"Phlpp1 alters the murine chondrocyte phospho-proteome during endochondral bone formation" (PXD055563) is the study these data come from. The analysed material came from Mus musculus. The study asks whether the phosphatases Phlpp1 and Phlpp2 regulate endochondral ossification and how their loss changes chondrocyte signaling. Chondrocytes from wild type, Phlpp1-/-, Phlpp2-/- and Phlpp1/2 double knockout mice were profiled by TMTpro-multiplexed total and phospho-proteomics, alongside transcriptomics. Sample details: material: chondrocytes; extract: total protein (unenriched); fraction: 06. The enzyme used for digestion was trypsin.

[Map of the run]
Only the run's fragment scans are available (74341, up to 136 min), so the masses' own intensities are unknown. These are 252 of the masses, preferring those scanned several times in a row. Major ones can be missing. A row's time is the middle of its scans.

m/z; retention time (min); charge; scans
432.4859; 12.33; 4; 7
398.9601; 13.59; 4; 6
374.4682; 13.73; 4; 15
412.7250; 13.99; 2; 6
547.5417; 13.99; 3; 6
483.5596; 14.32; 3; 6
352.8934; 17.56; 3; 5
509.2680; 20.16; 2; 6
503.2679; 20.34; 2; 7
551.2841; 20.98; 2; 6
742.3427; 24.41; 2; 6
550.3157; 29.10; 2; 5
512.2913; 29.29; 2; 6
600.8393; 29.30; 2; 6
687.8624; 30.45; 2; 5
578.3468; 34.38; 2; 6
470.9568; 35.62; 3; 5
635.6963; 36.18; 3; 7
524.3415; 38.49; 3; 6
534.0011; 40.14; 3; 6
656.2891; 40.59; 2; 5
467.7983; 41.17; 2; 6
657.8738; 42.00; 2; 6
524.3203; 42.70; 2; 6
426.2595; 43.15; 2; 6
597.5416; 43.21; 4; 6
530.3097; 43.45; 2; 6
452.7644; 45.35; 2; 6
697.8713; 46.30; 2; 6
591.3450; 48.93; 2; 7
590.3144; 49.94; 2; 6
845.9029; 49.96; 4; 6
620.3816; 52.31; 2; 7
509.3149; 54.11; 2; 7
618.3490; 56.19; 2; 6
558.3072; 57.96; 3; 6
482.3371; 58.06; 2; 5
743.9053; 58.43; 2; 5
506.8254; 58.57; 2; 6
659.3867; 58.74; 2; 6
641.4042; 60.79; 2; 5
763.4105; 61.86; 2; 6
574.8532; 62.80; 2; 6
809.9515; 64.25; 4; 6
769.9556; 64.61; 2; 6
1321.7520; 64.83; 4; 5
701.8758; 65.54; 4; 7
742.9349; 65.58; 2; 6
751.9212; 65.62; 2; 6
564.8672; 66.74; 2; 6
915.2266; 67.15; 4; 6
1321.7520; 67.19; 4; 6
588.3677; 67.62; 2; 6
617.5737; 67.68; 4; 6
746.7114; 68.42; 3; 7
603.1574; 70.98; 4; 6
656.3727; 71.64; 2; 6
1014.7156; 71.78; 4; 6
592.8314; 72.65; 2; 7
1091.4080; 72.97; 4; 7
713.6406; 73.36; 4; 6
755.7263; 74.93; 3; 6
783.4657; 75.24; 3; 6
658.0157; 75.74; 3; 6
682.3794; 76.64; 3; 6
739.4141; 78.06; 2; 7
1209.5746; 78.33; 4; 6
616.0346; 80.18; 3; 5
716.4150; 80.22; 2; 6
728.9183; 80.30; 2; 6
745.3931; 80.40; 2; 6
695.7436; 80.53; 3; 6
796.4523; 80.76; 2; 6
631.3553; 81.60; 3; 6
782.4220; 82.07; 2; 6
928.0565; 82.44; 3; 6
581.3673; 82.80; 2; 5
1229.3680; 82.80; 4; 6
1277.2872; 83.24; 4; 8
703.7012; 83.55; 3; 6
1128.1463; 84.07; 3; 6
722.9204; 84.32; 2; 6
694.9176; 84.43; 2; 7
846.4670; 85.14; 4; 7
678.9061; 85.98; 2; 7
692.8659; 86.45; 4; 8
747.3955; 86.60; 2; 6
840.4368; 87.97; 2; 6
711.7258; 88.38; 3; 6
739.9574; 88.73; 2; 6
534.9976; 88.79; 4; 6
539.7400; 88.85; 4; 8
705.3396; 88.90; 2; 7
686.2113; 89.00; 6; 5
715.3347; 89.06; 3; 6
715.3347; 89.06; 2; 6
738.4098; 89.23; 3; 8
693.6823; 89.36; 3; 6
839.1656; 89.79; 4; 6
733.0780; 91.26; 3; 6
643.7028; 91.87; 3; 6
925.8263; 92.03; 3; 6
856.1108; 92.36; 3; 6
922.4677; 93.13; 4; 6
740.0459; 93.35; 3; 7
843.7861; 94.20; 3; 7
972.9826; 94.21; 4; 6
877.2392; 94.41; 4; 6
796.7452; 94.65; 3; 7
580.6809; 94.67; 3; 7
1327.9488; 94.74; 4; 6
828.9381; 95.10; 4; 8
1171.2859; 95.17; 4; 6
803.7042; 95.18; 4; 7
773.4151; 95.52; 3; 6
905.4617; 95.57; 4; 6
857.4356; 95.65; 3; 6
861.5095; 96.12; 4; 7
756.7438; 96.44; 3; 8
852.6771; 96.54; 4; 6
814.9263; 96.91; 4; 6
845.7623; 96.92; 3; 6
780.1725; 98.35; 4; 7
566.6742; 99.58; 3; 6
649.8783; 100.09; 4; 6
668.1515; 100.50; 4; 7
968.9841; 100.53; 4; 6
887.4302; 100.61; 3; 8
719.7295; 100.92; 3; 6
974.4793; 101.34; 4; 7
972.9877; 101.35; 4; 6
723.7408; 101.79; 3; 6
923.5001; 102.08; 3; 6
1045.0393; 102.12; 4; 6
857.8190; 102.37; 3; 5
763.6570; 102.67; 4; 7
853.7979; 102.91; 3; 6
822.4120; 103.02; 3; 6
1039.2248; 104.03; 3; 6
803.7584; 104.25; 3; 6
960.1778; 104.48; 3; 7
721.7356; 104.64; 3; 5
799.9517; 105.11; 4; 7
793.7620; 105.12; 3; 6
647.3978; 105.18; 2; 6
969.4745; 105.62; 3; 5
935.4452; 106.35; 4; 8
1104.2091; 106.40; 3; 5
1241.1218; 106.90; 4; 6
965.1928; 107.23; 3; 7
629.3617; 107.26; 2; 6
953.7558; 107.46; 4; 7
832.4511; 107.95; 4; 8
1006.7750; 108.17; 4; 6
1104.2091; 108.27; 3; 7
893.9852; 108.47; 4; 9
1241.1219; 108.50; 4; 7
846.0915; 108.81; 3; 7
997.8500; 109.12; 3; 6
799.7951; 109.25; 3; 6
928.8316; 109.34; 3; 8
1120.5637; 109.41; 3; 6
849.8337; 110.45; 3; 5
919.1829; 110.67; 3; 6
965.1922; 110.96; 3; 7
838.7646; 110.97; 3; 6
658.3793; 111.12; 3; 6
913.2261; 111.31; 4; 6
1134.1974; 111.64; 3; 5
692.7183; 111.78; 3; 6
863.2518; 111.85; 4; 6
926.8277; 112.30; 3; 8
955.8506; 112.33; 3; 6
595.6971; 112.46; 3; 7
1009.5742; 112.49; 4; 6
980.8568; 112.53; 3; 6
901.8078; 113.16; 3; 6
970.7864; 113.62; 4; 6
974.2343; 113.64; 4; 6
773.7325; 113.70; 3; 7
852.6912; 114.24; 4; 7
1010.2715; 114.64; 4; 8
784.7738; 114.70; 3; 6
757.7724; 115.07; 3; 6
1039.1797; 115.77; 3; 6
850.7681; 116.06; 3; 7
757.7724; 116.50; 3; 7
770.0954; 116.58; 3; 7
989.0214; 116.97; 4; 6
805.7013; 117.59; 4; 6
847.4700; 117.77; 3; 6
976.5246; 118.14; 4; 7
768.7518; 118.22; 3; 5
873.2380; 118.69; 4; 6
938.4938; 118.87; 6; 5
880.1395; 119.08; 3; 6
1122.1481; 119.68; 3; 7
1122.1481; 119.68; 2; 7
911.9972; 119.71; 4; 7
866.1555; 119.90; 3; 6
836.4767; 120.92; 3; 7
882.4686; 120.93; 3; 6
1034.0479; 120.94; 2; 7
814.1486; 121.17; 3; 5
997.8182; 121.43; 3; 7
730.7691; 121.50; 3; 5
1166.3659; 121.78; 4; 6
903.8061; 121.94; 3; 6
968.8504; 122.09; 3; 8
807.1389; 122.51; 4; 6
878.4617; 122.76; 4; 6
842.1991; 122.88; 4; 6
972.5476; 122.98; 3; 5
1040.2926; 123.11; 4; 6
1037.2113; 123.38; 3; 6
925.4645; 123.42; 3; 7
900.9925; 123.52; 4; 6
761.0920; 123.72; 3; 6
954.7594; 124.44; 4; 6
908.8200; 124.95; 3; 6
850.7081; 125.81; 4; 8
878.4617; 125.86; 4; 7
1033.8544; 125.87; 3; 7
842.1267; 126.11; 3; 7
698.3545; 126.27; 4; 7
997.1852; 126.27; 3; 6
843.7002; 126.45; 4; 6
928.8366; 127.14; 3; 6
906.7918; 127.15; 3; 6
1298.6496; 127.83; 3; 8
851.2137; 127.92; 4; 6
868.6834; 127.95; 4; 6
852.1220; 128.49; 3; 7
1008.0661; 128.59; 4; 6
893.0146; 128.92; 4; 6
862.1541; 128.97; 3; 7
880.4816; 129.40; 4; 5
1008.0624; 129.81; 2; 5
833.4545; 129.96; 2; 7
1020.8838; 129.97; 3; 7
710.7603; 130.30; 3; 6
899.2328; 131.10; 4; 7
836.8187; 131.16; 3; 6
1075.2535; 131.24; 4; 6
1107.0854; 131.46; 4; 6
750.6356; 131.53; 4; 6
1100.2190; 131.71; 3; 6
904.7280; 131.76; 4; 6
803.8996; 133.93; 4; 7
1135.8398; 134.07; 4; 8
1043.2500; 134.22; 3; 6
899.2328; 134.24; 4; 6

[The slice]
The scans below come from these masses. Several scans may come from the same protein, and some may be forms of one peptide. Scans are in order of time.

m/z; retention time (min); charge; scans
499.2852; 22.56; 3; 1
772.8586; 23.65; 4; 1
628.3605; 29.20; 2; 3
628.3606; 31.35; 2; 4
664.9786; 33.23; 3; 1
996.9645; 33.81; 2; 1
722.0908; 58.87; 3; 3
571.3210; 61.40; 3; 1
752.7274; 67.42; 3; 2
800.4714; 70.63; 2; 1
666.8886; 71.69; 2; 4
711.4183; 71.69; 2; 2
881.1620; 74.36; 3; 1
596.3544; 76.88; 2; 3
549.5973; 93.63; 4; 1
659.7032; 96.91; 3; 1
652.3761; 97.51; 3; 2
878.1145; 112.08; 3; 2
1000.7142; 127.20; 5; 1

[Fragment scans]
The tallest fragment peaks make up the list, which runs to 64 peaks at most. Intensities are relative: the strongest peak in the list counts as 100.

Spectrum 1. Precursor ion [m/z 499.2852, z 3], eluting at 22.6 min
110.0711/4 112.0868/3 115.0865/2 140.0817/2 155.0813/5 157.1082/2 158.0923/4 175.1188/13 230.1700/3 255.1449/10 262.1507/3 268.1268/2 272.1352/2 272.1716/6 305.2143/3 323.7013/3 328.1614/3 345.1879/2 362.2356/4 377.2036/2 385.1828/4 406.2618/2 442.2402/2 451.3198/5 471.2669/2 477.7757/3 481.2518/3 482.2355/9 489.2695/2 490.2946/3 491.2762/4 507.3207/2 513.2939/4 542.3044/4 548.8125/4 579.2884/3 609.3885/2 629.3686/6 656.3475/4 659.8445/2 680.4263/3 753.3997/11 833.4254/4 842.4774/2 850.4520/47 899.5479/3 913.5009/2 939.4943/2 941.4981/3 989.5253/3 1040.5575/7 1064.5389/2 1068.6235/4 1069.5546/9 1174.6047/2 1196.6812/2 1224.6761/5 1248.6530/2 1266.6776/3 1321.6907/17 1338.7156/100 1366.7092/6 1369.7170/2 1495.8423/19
Assignment: (+304.21)-GQRPPNAAQPR [99%]
Protein: S-adenosylmethionine sensor upstream of mTORC1 (Samtor, Q8BXK4)
Fragment assignments: 850.4520 y8, 1495.8423 p, 175.1188 y1, 753.3997 y7, 255.1449 y2-NH3, 482.2355 internal PNAAQ, 629.3686 b3-NH3, 272.1716 y2, 1224.6761 b9, 542.3044 y5, 548.8125 b8(2+), 833.4254 y8-NH3, 158.0923 y1-NH3, 362.2356 b1, 385.1828 internal NAAQ, 513.2939 b7(2+), 656.3475 y6, 490.2946 b2, 305.2143 intact tag, 112.0868 immonium R-NH3, 579.2884 internal PPNAAQ, 989.5253 y9-NH3, 323.7013 b3(2+), 477.7757 b6(2+), 471.2669 y4, 377.2036 y7(2+), 1196.6812 a9, 157.1082 y1-H2O

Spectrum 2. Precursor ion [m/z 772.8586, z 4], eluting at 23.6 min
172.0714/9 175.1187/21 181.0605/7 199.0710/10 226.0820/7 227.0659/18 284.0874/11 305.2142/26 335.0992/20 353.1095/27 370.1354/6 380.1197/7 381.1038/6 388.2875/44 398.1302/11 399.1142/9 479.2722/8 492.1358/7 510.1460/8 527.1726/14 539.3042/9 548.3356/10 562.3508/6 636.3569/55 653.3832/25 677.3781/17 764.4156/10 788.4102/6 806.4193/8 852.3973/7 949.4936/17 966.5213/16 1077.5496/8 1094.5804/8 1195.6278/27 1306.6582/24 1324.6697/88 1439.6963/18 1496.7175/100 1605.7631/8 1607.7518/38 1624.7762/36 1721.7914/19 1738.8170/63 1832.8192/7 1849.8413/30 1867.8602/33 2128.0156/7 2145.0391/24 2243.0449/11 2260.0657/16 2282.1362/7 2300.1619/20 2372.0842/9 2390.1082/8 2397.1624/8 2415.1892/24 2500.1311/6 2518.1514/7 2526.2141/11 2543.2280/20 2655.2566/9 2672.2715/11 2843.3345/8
Assignment: EDGNEEDK(+304.21)ENQGDETQGQQPPQRR [99%]
Protein: Y-box-binding protein 1 (Ybx1, P62960)
Fragment assignments: 1496.7175 y13, 1324.6697 y11, 1738.8170 y15, 636.3569 y5-NH3, 1607.7518 y14-NH3, 1624.7762 y14, 1867.8602 y16, 1849.8413 y16-H2O, 1195.6278 y10, 305.2142 intact tag, 653.3832 y5, 2415.1892 y18, 1306.6582 y11-H2O, 175.1187 y1, 2300.1619 y17, 1721.7914 y15-NH3, 227.0659 b2-H2O, 1439.6963 y12, 677.3781 internal EDK(+304.21), 949.4936 y8-NH3, 966.5213 y8, 527.1726 b5-H2O, 2526.2141 y19-H2O, 398.1302 b4-H2O, 284.0874 b3-H2O, 548.3356 internal DK(+304.21), 764.4156 y6-NH3, 2655.2566 y20-H2O, 539.3042 y4-NH3, 172.0714 internal GN, 399.1142 b4-NH3, 1077.5496 y9-NH3, 2397.1624 y18-H2O, 806.4193 internal EEDK(+304.21), 479.2722 internal PPQR, 1094.5804 y9, 2282.1362 y17-H2O, 562.3508 internal K(+304.21)E

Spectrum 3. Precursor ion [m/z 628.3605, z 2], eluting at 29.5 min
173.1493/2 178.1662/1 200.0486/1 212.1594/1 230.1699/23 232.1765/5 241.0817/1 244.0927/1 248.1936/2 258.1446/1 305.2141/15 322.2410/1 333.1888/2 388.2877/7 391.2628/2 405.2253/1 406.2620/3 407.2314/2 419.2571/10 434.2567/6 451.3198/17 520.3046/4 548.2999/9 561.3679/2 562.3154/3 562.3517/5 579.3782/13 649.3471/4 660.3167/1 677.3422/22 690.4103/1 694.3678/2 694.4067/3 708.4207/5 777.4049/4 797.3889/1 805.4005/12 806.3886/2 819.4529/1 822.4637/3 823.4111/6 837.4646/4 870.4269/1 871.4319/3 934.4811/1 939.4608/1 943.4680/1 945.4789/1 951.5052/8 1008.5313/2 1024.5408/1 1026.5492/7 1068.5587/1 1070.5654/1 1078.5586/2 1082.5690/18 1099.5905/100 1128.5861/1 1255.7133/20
Assignment: (+304.21)-GDAEAGK(+304.21) [50%]
Protein: Cytochrome c, testis-specific (Cyct, P00015), if the peptide is right
Fragment assignments: 677.3422 b4, 1255.7133 p, 451.3198 y1, 305.2141 intact tag, 579.3782 y3, 805.4005 b6, 548.2999 b3, 708.4207 y4, 562.3517 y3-NH3, 777.4049 a6, 520.3046 a3, 649.3471 a4, 561.3679 y3-H2O, 690.4103 y4-H2O

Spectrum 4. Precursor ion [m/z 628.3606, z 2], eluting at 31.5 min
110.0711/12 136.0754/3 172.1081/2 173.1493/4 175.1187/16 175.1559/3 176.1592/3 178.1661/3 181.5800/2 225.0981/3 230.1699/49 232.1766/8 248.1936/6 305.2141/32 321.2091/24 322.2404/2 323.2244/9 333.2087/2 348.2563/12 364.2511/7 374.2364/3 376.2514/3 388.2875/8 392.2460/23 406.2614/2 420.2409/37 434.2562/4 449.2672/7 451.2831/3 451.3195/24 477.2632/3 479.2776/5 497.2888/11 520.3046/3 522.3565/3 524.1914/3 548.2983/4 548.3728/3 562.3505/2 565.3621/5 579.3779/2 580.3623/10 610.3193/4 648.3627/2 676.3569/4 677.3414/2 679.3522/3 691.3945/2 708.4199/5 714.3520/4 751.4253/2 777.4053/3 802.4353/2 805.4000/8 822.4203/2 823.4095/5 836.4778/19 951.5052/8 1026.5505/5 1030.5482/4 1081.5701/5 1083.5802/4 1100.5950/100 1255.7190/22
Assignment: (+304.21)-DGAEAGK(+304.21) [60%]; alternatively (+304.21)-GDAEAGK(+304.21) [15%]
The order of two neighbouring residues is in doubt.
Fragment assignments (top candidate): 420.2409 b1, 305.2141 intact tag, 451.3195 y1, 392.2460 a1, 1255.7190 p, 836.4778 y6, 805.4000 b6, 449.2672 a2, 708.4199 y4, 548.2983 b3, 520.3046 a3, 777.4053 a6, 477.2632 b2, 677.3414 b4, 691.3945 y4-NH3, 562.3505 y3-NH3, 579.3779 y3

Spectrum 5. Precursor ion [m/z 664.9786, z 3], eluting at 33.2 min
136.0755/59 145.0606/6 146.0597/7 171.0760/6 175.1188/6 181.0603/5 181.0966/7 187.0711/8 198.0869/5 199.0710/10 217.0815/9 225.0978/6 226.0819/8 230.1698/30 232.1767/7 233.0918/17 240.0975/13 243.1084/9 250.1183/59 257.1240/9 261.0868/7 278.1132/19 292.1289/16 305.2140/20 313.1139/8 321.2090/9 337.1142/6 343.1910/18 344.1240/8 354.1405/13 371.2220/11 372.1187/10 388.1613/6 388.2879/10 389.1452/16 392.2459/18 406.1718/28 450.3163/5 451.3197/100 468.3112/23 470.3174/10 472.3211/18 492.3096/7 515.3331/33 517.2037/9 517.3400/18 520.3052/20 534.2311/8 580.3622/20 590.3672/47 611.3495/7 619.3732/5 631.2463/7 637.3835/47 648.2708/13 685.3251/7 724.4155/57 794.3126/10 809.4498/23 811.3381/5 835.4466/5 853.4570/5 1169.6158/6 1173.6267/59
Assignment: NYQQNYQNSESGEK(+304.21) [99%]
Protein: Y-box-binding protein 1 (Ybx1, P62960)
Fragment assignments: 451.3197 y1, 136.0755 immonium Y, 250.1183 a2, 724.4155 y4, 637.3835 y3, 406.1718 b3, 305.2140 intact tag, 580.3622 y2, 278.1132 b2, 292.1289 internal YQ, 389.1452 b3-NH3, 648.2708 b5, 794.3126 b6-NH3, 199.0710 internal SE-H2O, 243.1084 internal QN, 517.2037 b4-NH3, 217.0815 internal SE, 257.1240 internal QQ, 187.0711 internal GE, 534.2311 b4, 631.2463 b5-NH3, 261.0868 b2-NH3, 145.0606 internal SG, 388.1613 b3-H2O, 853.4570 y5, 619.3732 y3-H2O, 835.4466 y5-H2O, 811.3381 b6

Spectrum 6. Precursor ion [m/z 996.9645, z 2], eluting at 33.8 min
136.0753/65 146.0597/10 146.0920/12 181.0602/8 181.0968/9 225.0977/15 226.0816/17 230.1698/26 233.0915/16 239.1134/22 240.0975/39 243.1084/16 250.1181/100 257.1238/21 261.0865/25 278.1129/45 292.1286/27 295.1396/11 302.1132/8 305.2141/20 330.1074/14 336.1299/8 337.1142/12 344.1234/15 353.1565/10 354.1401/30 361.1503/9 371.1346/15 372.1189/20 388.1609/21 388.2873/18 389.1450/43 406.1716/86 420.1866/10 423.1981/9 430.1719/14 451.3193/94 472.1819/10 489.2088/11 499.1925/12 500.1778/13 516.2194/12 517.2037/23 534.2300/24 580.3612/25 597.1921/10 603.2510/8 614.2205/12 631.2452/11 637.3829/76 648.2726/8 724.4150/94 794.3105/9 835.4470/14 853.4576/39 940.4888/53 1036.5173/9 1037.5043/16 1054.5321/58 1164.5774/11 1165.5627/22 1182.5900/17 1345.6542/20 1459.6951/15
The same neutral mass as scan 5, in a different charge state. Recurring here: that scan's b3, b4, b5, y1, y2, y3, y4 and y5.
Assignment: NYQQNYQNSESGEK(+304.21) [99%]
Protein: Y-box-binding protein 1 (Ybx1, P62960)
Fragment assignments: 250.1181 a2, 724.4150 y4, 451.3193 y1, 406.1716 b3, 637.3829 y3, 136.0753 immonium Y, 1054.5321 y7, 940.4888 y6, 278.1129 b2, 389.1450 b3-NH3, 853.4576 y5, 292.1286 internal YQ, 261.0865 b2-NH3, 580.3612 y2, 534.2300 b4, 517.2037 b4-NH3, 1165.5627 y8-NH3, 257.1238 internal QQ, 388.1609 b3-H2O, 1345.6542 y9, 305.2141 intact tag, 1182.5900 y8, 243.1084 internal QN, 1037.5043 y7-NH3, 1459.6951 y10, 835.4470 y5-H2O, 516.2194 b4-H2O, 1164.5774 y8-H2O, 631.2452 b5-NH3, 420.1866 internal YQQ, 794.3105 b6-NH3, 1036.5173 y7-H2O, 648.2726 b5

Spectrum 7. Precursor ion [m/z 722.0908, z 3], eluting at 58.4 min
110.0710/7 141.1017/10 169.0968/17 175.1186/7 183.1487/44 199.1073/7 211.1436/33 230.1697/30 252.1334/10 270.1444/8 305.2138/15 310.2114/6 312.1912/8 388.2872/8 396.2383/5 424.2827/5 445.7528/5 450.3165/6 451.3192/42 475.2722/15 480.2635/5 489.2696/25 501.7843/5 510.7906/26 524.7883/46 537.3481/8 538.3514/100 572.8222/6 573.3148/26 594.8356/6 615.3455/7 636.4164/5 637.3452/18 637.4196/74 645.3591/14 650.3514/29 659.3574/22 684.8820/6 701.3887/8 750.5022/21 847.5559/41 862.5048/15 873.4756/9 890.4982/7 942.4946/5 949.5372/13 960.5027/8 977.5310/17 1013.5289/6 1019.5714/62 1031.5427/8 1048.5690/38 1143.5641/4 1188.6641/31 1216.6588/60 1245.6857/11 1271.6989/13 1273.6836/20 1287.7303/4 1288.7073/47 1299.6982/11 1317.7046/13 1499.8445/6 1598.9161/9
Assignment: (+304.21)-REQTASAPATPLVSK(+304.21) [99%]
Protein: Cordon-bleu protein-like 1 (Cobll1, Q3UMF0)
Fragment assignments: 538.3514 y2, 637.4196 y3, 1216.6588 b9, 524.7883 b7(2+), 183.1487 internal PL-CO, 451.3192 y1, 847.5559 y5, 1048.5690 b7, 211.1436 internal PL, 1188.6641 a9, 650.3514 b10-H2O(2+), 573.3148 b8(2+), 489.2696 b6(2+), 659.3574 b10(2+), 750.5022 y4, 977.5310 b6, 169.0968 internal AP, 862.5048 a5, 305.2138 intact tag, 1317.7046 b10, 949.5372 a6, 1299.6982 b10-H2O, 141.1017 internal AP-CO, 252.1334 internal PAT-H2O, 873.4756 b5-NH3, 312.1912 internal TPL, 960.5027 b6-NH3, 701.3887 b3-NH3, 270.1444 internal PAT, 1031.5427 b7-NH3, 199.1073 internal TP, 890.4982 b5, 310.2114 y3-H2O(2+), 424.2827 y5(2+), 445.7528 b5(2+), 480.2635 b6-H2O(2+)

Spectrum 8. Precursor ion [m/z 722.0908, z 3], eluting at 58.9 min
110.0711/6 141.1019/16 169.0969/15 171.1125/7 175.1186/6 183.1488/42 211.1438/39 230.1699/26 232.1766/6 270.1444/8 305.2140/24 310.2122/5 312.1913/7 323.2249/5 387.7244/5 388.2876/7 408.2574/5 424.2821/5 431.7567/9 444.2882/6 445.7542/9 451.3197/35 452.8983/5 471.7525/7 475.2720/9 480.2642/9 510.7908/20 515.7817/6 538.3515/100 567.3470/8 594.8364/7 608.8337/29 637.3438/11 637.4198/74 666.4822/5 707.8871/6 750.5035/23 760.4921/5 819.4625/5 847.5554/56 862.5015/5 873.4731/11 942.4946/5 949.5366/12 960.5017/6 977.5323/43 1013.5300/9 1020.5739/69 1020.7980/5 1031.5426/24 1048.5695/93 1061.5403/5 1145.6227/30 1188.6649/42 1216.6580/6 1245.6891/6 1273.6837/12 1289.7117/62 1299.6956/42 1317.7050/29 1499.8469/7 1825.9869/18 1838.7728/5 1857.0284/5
Same precursor as scan 7 and at about the same time. Recurring here: scan 7's b9, b10, y1, y2, y3, y4, y5 and y5(2+).
Assignment: (+304.21)-REQTASAPATPLVSK(+304.21) [99%]
Protein: Cordon-bleu protein-like 1 (Cobll1, Q3UMF0)
Fragment assignments: 538.3515 y2, 1048.5695 b7, 637.4198 y3, 1020.5739 a7, 1289.7117 a10, 847.5554 y5, 977.5323 b6, 1299.6956 b10-H2O, 183.1488 internal PL-CO, 1188.6649 a9, 211.1438 internal PL, 451.3197 y1, 1145.6227 b8, 608.8337 b9(2+), 1317.7050 b10, 1031.5426 b7-NH3, 305.2140 intact tag, 750.5035 y4, 141.1019 internal AP-CO, 169.0969 internal AP, 949.5366 a6, 873.4731 b5-NH3, 445.7542 b5(2+), 480.2642 b6-H2O(2+), 270.1444 internal PAT, 312.1913 internal TPL, 515.7817 b7-H2O(2+), 707.8871 b11(2+), 1216.6580 b9, 960.5017 b6-NH3, 424.2821 y5(2+), 310.2122 internal PLV, 819.4625 b4

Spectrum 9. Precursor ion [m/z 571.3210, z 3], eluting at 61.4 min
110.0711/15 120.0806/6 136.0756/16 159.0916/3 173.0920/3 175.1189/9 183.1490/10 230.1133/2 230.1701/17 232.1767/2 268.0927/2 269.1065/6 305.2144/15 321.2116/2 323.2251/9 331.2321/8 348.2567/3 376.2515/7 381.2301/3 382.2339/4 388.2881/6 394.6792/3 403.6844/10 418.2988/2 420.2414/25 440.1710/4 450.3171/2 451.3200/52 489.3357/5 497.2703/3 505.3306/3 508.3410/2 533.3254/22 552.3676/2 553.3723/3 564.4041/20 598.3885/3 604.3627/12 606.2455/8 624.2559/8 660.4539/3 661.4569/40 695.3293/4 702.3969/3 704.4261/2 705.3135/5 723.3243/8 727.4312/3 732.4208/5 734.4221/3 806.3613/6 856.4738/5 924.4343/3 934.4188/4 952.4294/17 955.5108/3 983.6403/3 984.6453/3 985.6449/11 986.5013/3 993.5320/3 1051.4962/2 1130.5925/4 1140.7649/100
Assignment: MHGGGPSVTAGVPLK(+304.21) [99%]
Protein: Monofunctional C1-tetrahydrofolate synthase, mitochondrial (Mthfd1l, Q3V3R1)
Fragment assignments: 451.3200 y1, 661.4569 y3, 564.4041 y2, 952.4294 b11, 110.0711 immonium H, 305.2144 intact tag, 403.6844 b9-H2O(2+), 331.2321 y3(2+), 723.3243 b8, 606.2455 b7-H2O, 624.2559 b7, 269.1065 b2, 806.3613 b9-H2O, 705.3135 b8-H2O, 856.4738 p(2+), 440.1710 b5, 934.4188 b11-H2O, 695.3293 a8, 924.4343 a11, 1051.4962 b12, 230.1133 internal TAG

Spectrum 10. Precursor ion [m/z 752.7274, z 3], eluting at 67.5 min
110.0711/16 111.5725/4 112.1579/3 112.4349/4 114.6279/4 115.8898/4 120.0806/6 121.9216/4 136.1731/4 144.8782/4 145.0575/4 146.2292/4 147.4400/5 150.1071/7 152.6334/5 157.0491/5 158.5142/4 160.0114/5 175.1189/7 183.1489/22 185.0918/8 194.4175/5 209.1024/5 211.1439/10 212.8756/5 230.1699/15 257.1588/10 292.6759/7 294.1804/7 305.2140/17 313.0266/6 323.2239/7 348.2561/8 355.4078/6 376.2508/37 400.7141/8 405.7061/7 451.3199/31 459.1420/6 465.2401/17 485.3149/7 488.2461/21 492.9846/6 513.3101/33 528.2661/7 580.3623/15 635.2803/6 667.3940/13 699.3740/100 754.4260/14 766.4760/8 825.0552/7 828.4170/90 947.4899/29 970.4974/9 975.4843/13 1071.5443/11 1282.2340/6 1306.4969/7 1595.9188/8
Assignment: (+304.21)-AHADEFPLTTDSSEK(+304.21) [99%]
Protein: Metalloreductase STEAP4 (Steap4, Q923B6)
Fragment assignments: 699.3740 b4, 828.4170 b5, 376.2508 b1, 513.3101 b2, 451.3199 y1, 947.4899 a6, 183.1489 internal PL-CO, 488.2461 b6(2+), 305.2140 intact tag, 110.0711 immonium H, 580.3623 y2, 754.4260 y4, 667.3940 y3, 975.4843 b6, 1071.5443 y7, 257.1588 b2(2+), 211.1439 internal PL, 970.4974 y6, 348.2561 a1, 485.3149 a2, 405.7061 b5-H2O(2+), 292.6759 b3(2+), 528.2661 internal PLTTD, 120.0806 immonium F, 209.1024 internal HA

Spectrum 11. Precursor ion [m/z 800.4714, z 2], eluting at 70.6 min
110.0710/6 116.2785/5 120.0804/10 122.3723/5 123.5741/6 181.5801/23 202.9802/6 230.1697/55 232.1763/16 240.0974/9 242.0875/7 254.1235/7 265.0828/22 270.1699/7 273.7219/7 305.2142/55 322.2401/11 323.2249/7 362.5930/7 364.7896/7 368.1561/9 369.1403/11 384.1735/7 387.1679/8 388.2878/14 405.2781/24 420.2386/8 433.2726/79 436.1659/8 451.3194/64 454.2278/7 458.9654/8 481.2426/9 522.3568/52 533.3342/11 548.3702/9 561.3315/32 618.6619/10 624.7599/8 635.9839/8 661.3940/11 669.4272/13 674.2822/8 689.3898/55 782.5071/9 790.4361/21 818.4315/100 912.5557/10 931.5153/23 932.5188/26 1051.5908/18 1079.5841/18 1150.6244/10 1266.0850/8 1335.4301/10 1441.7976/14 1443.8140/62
Assignment: (+304.21)-QQQELFAK(+304.21) [99%]
Protein: Protein Dr1 (Dr1, Q91WV0)
Fragment assignments: 818.4315 b4, 433.2726 b1, 451.3194 y1, 689.3898 b3, 305.2142 intact tag, 522.3568 y2, 561.3315 b2, 932.5188 b5 M+1, 405.2781 a1, 931.5153 b5, 790.4361 a4, 669.4272 y3, 661.3940 a3, 533.3342 a2, 120.0804 immonium F, 782.5071 y4

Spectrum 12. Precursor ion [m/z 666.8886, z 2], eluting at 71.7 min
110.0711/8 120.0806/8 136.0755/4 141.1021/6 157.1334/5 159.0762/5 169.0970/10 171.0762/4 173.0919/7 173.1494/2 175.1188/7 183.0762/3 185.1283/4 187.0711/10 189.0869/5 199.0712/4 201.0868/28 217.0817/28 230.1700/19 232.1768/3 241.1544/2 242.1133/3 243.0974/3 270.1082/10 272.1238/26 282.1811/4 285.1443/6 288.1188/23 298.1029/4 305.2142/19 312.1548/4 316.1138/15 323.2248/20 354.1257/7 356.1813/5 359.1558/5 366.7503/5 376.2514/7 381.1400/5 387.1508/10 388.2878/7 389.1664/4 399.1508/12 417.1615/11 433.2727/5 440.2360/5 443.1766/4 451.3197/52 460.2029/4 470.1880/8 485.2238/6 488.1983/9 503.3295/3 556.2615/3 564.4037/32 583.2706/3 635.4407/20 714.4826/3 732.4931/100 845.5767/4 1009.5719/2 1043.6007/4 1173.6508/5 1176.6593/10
Assignment: TDAEALPALK(+304.21) [99%]
Protein: Bifunctional 3'-phosphoadenosine 5'-phosphosulfate synthase 1 (Papss1, Q60967)
Fragment assignments: 732.4931 y4, 451.3197 y1, 564.4037 y2, 201.0868 internal AE, 217.0817 b2, 272.1238 internal AEA, 288.1188 b3, 635.4407 y3, 305.2142 intact tag, 316.1138 internal DAE, 399.1508 b4-H2O, 417.1615 b4, 270.1082 b3-H2O, 169.0970 internal PA, 187.0711 internal DA, 387.1508 internal DAEA, 488.1983 b5, 470.1880 b5-H2O, 173.0919 internal AE-CO, 141.1021 internal PA-CO, 159.0762 internal DA-CO, 157.1334 internal AL-CO, 189.0869 a2, 298.1029 internal DAE-H2O, 185.1283 internal AL, 845.5767 y5, 389.1664 a4, 199.0712 b2-H2O, 282.1811 internal ALP, 460.2029 a5, 714.4826 y4-H2O, 583.2706 b6-H2O, 183.0762 internal AE-H2O

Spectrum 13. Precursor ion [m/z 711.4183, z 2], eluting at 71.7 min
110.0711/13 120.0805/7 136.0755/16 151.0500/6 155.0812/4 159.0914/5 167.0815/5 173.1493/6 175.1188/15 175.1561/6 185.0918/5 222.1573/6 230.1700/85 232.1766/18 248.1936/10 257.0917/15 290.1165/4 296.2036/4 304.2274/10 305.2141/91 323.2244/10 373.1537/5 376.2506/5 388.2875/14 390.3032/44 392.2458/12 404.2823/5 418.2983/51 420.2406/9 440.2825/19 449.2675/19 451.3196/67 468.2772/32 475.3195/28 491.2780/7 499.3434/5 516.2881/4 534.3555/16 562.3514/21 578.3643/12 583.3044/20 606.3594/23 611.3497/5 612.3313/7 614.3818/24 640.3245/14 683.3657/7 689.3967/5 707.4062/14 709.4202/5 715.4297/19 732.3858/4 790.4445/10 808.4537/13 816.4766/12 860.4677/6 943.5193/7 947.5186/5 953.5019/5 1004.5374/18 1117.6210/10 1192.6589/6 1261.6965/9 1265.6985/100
Assignment: (+304.21)-IGMTTYK(+304.21) [99%]
Protein: Cordon-bleu protein-like 1 (Cobll1, Q3UMF0)
Fragment assignments: 305.2141 intact tag, 451.3196 y1, 418.2983 b1, 390.3032 a1, 475.3195 b2, 614.3818 y2, 606.3594 b3, 715.4297 y3, 1004.5374 y6, 136.0755 immonium Y, 707.4062 b4, 808.4537 b5, 578.3643 a3, 816.4766 y4, 790.4445 b5-H2O, 953.5019 b6-H2O, 947.5186 y5, 689.3967 b4-H2O, 290.1165 internal GMT

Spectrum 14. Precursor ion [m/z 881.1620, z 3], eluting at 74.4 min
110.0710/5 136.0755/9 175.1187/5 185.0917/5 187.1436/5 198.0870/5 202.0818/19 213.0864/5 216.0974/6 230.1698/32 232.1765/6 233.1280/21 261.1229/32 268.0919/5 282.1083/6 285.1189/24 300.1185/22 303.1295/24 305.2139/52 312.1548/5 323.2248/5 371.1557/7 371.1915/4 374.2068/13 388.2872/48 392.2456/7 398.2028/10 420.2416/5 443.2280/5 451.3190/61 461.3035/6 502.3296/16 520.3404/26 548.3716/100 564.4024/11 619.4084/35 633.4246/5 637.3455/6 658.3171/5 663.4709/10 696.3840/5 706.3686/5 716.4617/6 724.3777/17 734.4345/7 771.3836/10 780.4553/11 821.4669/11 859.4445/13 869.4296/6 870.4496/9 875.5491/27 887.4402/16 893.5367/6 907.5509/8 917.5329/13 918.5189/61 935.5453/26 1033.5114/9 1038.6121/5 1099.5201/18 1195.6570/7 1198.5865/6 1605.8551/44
Assignment: SNTISK(+304.21)PYISNTLPSDAPK(+304.21) [99%]
Protein: Cordon-bleu protein-like 1 (Cobll1, Q3UMF0)
Fragment assignments: 548.3716 y2, 451.3190 y1, 918.5189 y6, 305.2139 intact tag, 619.4084 y3, 935.5453 b6, 285.1189 b3-H2O, 303.1295 b3, 300.1185 internal PSD, 202.0818 b2, 374.2068 internal PYI, 917.5329 b6-H2O, 821.4669 y5, 780.4553 y16(3+), 398.2028 b4-H2O, 136.0755 immonium Y, 907.5509 a6, 734.4345 y4, 371.1557 internal PSDA, 1195.6570 b8, 282.1083 internal PSD-H2O, 633.4246 internal ISK(+304.21)

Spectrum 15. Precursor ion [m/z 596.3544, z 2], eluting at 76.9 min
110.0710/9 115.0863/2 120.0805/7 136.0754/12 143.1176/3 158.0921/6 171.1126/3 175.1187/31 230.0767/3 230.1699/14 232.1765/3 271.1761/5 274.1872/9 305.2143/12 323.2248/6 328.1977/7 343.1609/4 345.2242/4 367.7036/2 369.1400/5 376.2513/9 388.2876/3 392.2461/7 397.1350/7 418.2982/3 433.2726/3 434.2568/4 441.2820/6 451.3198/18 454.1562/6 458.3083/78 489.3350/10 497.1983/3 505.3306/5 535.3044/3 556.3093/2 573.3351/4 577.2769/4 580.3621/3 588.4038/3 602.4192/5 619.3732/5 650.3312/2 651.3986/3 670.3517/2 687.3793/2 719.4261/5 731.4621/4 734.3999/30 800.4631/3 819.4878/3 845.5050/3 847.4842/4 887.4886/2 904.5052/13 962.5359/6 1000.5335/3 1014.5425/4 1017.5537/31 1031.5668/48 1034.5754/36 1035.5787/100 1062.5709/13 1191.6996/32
Assignment: (+304.21)-SLNDLGLR [99%]
Protein: Cordon-bleu protein-like 1 (Cobll1, Q3UMF0)
Fragment assignments: 458.3083 y4, 1191.6996 p, 175.1187 y1, 734.3999 b4, 904.5052 b6, 305.2143 intact tag, 392.2461 b1, 328.1977 y3-NH3, 158.0921 y1-NH3, 441.2820 y4-NH3, 271.1761 y2-NH3, 619.3732 b3, 505.3306 b2, 343.1609 internal LND, 847.4842 b5, 345.2242 y3, 573.3351 y5, 800.4631 y7, 819.4878 a5, 670.3517 y6-NH3, 687.3793 y6, 556.3093 y5-NH3

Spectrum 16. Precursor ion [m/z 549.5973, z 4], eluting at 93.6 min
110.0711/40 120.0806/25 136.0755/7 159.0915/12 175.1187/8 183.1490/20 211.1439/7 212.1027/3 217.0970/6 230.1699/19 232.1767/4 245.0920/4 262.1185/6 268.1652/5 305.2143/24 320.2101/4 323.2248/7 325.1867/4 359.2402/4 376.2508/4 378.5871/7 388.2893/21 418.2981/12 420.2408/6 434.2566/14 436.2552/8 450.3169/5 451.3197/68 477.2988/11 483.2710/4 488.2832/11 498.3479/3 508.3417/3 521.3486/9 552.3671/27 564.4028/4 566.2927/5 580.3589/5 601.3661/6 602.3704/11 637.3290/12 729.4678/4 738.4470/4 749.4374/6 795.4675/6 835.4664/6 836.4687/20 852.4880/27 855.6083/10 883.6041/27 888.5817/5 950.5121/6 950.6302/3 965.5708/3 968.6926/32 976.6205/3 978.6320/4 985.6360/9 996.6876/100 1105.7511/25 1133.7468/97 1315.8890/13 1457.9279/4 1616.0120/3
Assignment: (+304.21)-RPVLLLHPLGGWTK(+304.21) [99%]
Protein: Bifunctional 3'-phosphoadenosine 5'-phosphosulfate synthase 1 (Papss1, Q60967)
Fragment assignments: 996.6876 b6, 1133.7468 b7, 451.3197 y1, 110.0711 immonium H, 968.6926 a6, 552.3671 y2, 852.4880 y5, 883.6041 b5, 1105.7511 a7, 305.2143 intact tag, 183.1490 internal PL-CO, 159.0915 immonium W, 855.6083 a5, 378.5871 b7(3+), 211.1439 internal PL, 835.4664 y5-NH3, 795.4675 y4, 268.1652 internal PLG, 325.1867 internal PLGG, 738.4470 y3, 1457.9279 b11, 729.4678 b11(2+), 965.5708 y6

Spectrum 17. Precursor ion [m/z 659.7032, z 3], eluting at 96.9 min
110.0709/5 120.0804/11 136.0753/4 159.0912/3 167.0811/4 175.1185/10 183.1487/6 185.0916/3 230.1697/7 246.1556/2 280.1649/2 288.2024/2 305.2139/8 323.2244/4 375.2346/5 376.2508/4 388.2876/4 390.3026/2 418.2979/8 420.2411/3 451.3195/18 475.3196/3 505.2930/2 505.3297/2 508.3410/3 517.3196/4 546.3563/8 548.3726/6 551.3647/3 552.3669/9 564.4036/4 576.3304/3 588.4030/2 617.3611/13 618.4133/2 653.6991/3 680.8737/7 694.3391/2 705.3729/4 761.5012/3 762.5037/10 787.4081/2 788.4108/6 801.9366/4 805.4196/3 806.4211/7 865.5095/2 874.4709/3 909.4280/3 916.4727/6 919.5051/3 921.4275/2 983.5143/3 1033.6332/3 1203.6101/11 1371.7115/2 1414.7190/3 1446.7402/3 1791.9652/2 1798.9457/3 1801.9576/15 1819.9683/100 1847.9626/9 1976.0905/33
Assignment: unassigned

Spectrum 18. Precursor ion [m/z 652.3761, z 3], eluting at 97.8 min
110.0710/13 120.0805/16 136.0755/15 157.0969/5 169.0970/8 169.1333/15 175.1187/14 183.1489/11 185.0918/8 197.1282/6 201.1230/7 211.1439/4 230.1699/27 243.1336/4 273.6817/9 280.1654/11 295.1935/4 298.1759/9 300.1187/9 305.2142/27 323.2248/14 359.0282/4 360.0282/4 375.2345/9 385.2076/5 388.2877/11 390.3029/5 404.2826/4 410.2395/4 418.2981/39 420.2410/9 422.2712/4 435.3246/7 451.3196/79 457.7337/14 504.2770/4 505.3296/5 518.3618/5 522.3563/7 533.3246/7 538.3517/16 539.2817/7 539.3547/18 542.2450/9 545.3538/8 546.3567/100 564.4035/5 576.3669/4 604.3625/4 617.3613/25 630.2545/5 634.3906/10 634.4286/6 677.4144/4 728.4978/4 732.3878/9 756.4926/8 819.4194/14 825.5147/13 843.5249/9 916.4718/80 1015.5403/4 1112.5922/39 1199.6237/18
Assignment: (+304.21)-LQPLSPVPSDIEISR [99%]
Protein: Monofunctional C1-tetrahydrofolate synthase, mitochondrial (Mthfd1l, Q3V3R1)
Fragment assignments: 546.3567 b2, 916.4718 y8, 418.2981 b1, 1112.5922 y10, 305.2142 intact tag, 617.3613 y5, 1199.6237 y11, 169.1333 internal PV-CO, 819.4194 y7, 175.1187 y1, 825.5147 b5-H2O, 183.1489 internal PL-CO, 280.1654 internal PLS-H2O, 542.2450 internal PSDIE, 843.5249 b5, 300.1187 internal PSD, 298.1759 internal PLS, 375.2345 y3, 732.3878 y6, 756.4926 b4, 185.0918 internal SP, 201.1230 internal LS, 197.1282 internal PV, 390.3029 a1, 518.3618 a2, 157.0969 internal SP-CO, 1015.5403 y9, 504.2770 y4, 211.1439 internal PL, 243.1336 internal IE, 728.4978 a4

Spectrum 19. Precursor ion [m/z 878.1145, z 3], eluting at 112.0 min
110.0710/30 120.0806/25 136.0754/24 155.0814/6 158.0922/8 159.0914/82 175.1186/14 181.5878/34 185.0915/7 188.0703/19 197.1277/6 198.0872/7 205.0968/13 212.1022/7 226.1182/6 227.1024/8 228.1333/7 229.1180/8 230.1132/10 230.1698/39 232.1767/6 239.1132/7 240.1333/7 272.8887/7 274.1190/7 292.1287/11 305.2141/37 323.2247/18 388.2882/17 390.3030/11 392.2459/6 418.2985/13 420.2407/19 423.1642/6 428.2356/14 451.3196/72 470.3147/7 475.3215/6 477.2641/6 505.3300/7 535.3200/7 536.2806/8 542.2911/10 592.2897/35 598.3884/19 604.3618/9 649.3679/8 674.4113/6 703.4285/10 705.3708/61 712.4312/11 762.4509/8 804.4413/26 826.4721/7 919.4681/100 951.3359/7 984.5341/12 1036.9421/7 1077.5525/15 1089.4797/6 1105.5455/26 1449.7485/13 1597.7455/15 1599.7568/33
Assignment: (+304.21)-DGDLVDWWTQQSANNFK(+304.21) [99%]
Protein: Neprilysin (Mme, Q61391)
Fragment assignments: 919.4681 b6, 159.0914 immonium W, 451.3196 y1, 705.3708 b4, 305.2141 intact tag, 592.2897 b3, 804.4413 b5, 1105.5455 b7, 120.0806 immonium F, 420.2407 b1, 598.3884 y2, 1077.5525 a7, 984.5341 y6, 712.4312 y3, 230.1132 internal TQ, 229.1180 internal DL, 212.1022 internal TQ-H2O, 826.4721 y4, 477.2641 b2, 392.2459 a1

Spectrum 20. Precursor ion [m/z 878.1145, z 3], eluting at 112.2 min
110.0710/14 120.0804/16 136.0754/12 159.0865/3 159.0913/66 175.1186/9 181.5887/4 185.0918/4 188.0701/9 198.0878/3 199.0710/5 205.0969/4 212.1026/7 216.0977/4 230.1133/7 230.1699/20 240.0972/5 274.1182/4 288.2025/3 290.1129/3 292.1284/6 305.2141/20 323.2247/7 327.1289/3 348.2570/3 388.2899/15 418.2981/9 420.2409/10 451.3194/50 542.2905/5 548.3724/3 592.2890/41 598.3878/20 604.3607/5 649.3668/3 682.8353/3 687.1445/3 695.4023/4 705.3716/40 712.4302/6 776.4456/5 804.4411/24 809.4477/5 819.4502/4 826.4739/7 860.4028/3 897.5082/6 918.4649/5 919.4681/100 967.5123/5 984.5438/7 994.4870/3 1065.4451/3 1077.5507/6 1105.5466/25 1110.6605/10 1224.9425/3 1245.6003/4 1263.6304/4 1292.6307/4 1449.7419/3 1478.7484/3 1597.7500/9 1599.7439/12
The same precursor as scan 19 and at about the same time. Shared peaks include that scan's b5, b6, b7, y1, y2, y3, y4 and y6.
Assignment: (+304.21)-DGDLVDWWTQQSANNFK(+304.21) [99%]
Protein: Neprilysin (Mme, Q61391)
Fragment assignments: 919.4681 b6, 159.0913 immonium W, 451.3194 y1, 592.2890 b3, 705.3716 b4, 1105.5466 b7, 804.4411 b5, 305.2141 intact tag, 598.3878 y2, 120.0804 immonium F, 420.2409 b1, 230.1133 internal TQ, 984.5438 y6, 826.4739 y4, 212.1026 internal TQ-H2O, 1077.5507 a7, 712.4302 y3, 897.5082 y5, 809.4477 y4-NH3, 967.5123 y6-NH3, 776.4456 a5, 695.4023 y3-NH3, 216.0977 internal QS, 198.0878 internal QS-H2O

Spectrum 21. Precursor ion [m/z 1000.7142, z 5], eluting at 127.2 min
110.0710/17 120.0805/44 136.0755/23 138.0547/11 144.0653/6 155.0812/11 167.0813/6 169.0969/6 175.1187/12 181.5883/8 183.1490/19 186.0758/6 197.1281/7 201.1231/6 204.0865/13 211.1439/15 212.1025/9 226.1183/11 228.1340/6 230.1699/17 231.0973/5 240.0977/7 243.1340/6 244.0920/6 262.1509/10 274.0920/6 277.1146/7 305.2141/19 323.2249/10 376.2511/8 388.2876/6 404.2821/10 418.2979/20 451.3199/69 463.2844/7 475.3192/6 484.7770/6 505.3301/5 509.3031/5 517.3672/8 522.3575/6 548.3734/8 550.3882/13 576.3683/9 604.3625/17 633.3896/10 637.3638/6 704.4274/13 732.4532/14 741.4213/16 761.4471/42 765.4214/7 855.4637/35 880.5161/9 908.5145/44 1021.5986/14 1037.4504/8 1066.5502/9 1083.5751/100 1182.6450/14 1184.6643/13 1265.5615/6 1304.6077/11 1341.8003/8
Assignment: (+304.21)-ASIGAGFIYPLVGTMSTMPGLPTRPC(+57.02)FYDIDLDTETEQVK(+304.21) [90%]
Protein: Monofunctional C1-tetrahydrofolate synthase, mitochondrial (Mthfd1l, Q3V3R1)
Fragment assignments: 451.3199 y1, 908.5145 b7, 120.0805 immonium F, 761.4471 b6, 136.0755 immonium Y, 305.2141 intact tag, 1021.5986 b8, 550.3882 y2, 704.4274 b5, 1184.6643 b9, 633.3896 b4, 576.3683 b3, 880.5161 a7, 376.2511 b1, 548.3734 a3, 463.2844 b2

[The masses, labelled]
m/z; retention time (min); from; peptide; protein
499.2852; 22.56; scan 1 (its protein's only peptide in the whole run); (+304.21)-GQRPPNAAQPR; Samtor (rests on one peptide)
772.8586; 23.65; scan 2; EDGNEEDK(+304.21)ENQGDETQGQQPPQRR; Ybx1
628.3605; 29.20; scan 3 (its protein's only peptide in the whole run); (+304.21)-GDAEAGK(+304.21) (uncertain); Cyct, if the peptide is right (rests on one peptide)
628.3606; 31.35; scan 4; (+304.21)-DGAEAGK(+304.21) (uncertain); -
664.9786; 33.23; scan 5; NYQQNYQNSESGEK(+304.21); Ybx1
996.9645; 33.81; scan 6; NYQQNYQNSESGEK(+304.21); Ybx1
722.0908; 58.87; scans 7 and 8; (+304.21)-REQTASAPATPLVSK(+304.21); Cobll1
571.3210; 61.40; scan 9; MHGGGPSVTAGVPLK(+304.21); Mthfd1l
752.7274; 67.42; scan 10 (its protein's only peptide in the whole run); (+304.21)-AHADEFPLTTDSSEK(+304.21); Steap4 (rests on one peptide)
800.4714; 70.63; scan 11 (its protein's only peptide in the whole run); (+304.21)-QQQELFAK(+304.21); Dr1 (rests on one peptide)
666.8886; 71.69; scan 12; TDAEALPALK(+304.21); Papss1
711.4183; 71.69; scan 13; (+304.21)-IGMTTYK(+304.21); Cobll1
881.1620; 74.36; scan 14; SNTISK(+304.21)PYISNTLPSDAPK(+304.21); Cobll1
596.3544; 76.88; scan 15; (+304.21)-SLNDLGLR; Cobll1
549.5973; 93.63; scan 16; (+304.21)-RPVLLLHPLGGWTK(+304.21); Papss1
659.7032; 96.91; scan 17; unknown; -
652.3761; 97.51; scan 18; (+304.21)-LQPLSPVPSDIEISR; Mthfd1l
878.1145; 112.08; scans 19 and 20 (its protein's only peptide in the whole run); (+304.21)-DGDLVDWWTQQSANNFK(+304.21); Mme (rests on one peptide)
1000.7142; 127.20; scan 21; (+304.21)-ASIGAGFIYPLVGTMSTMPGLPTRPC(+57.02)FYDIDLDTETEQVK(+304.21); Mthfd1l

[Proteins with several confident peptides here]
- Scans 2, 5 and 6: 2 peptides of Y-box-binding protein 1 (Ybx1, P62960). These scans cover residues 155-168 and 255-278 of its 322 residues.
- Scans 7, 8, 13, 14 and 15: 4 peptides of Cordon-bleu protein-like 1 (Cobll1, Q3UMF0). These scans cover residues 248-255, 295-309, 317-335 and 812-818 of its 1273 residues.
- Scans 9, 18 and 21: 3 peptides of Monofunctional C1-tetrahydrofolate synthase, mitochondrial (Mthfd1l, Q3V3R1). These scans cover residues 352-366, 748-762 and 935-974 of its 977 residues.
- Scans 12 and 16: 2 peptides of Bifunctional 3'-phosphoadenosine 5'-phosphosulfate synthase 1 (Papss1, Q60967). These scans cover residues 249-258 and 446-459 of its 624 residues.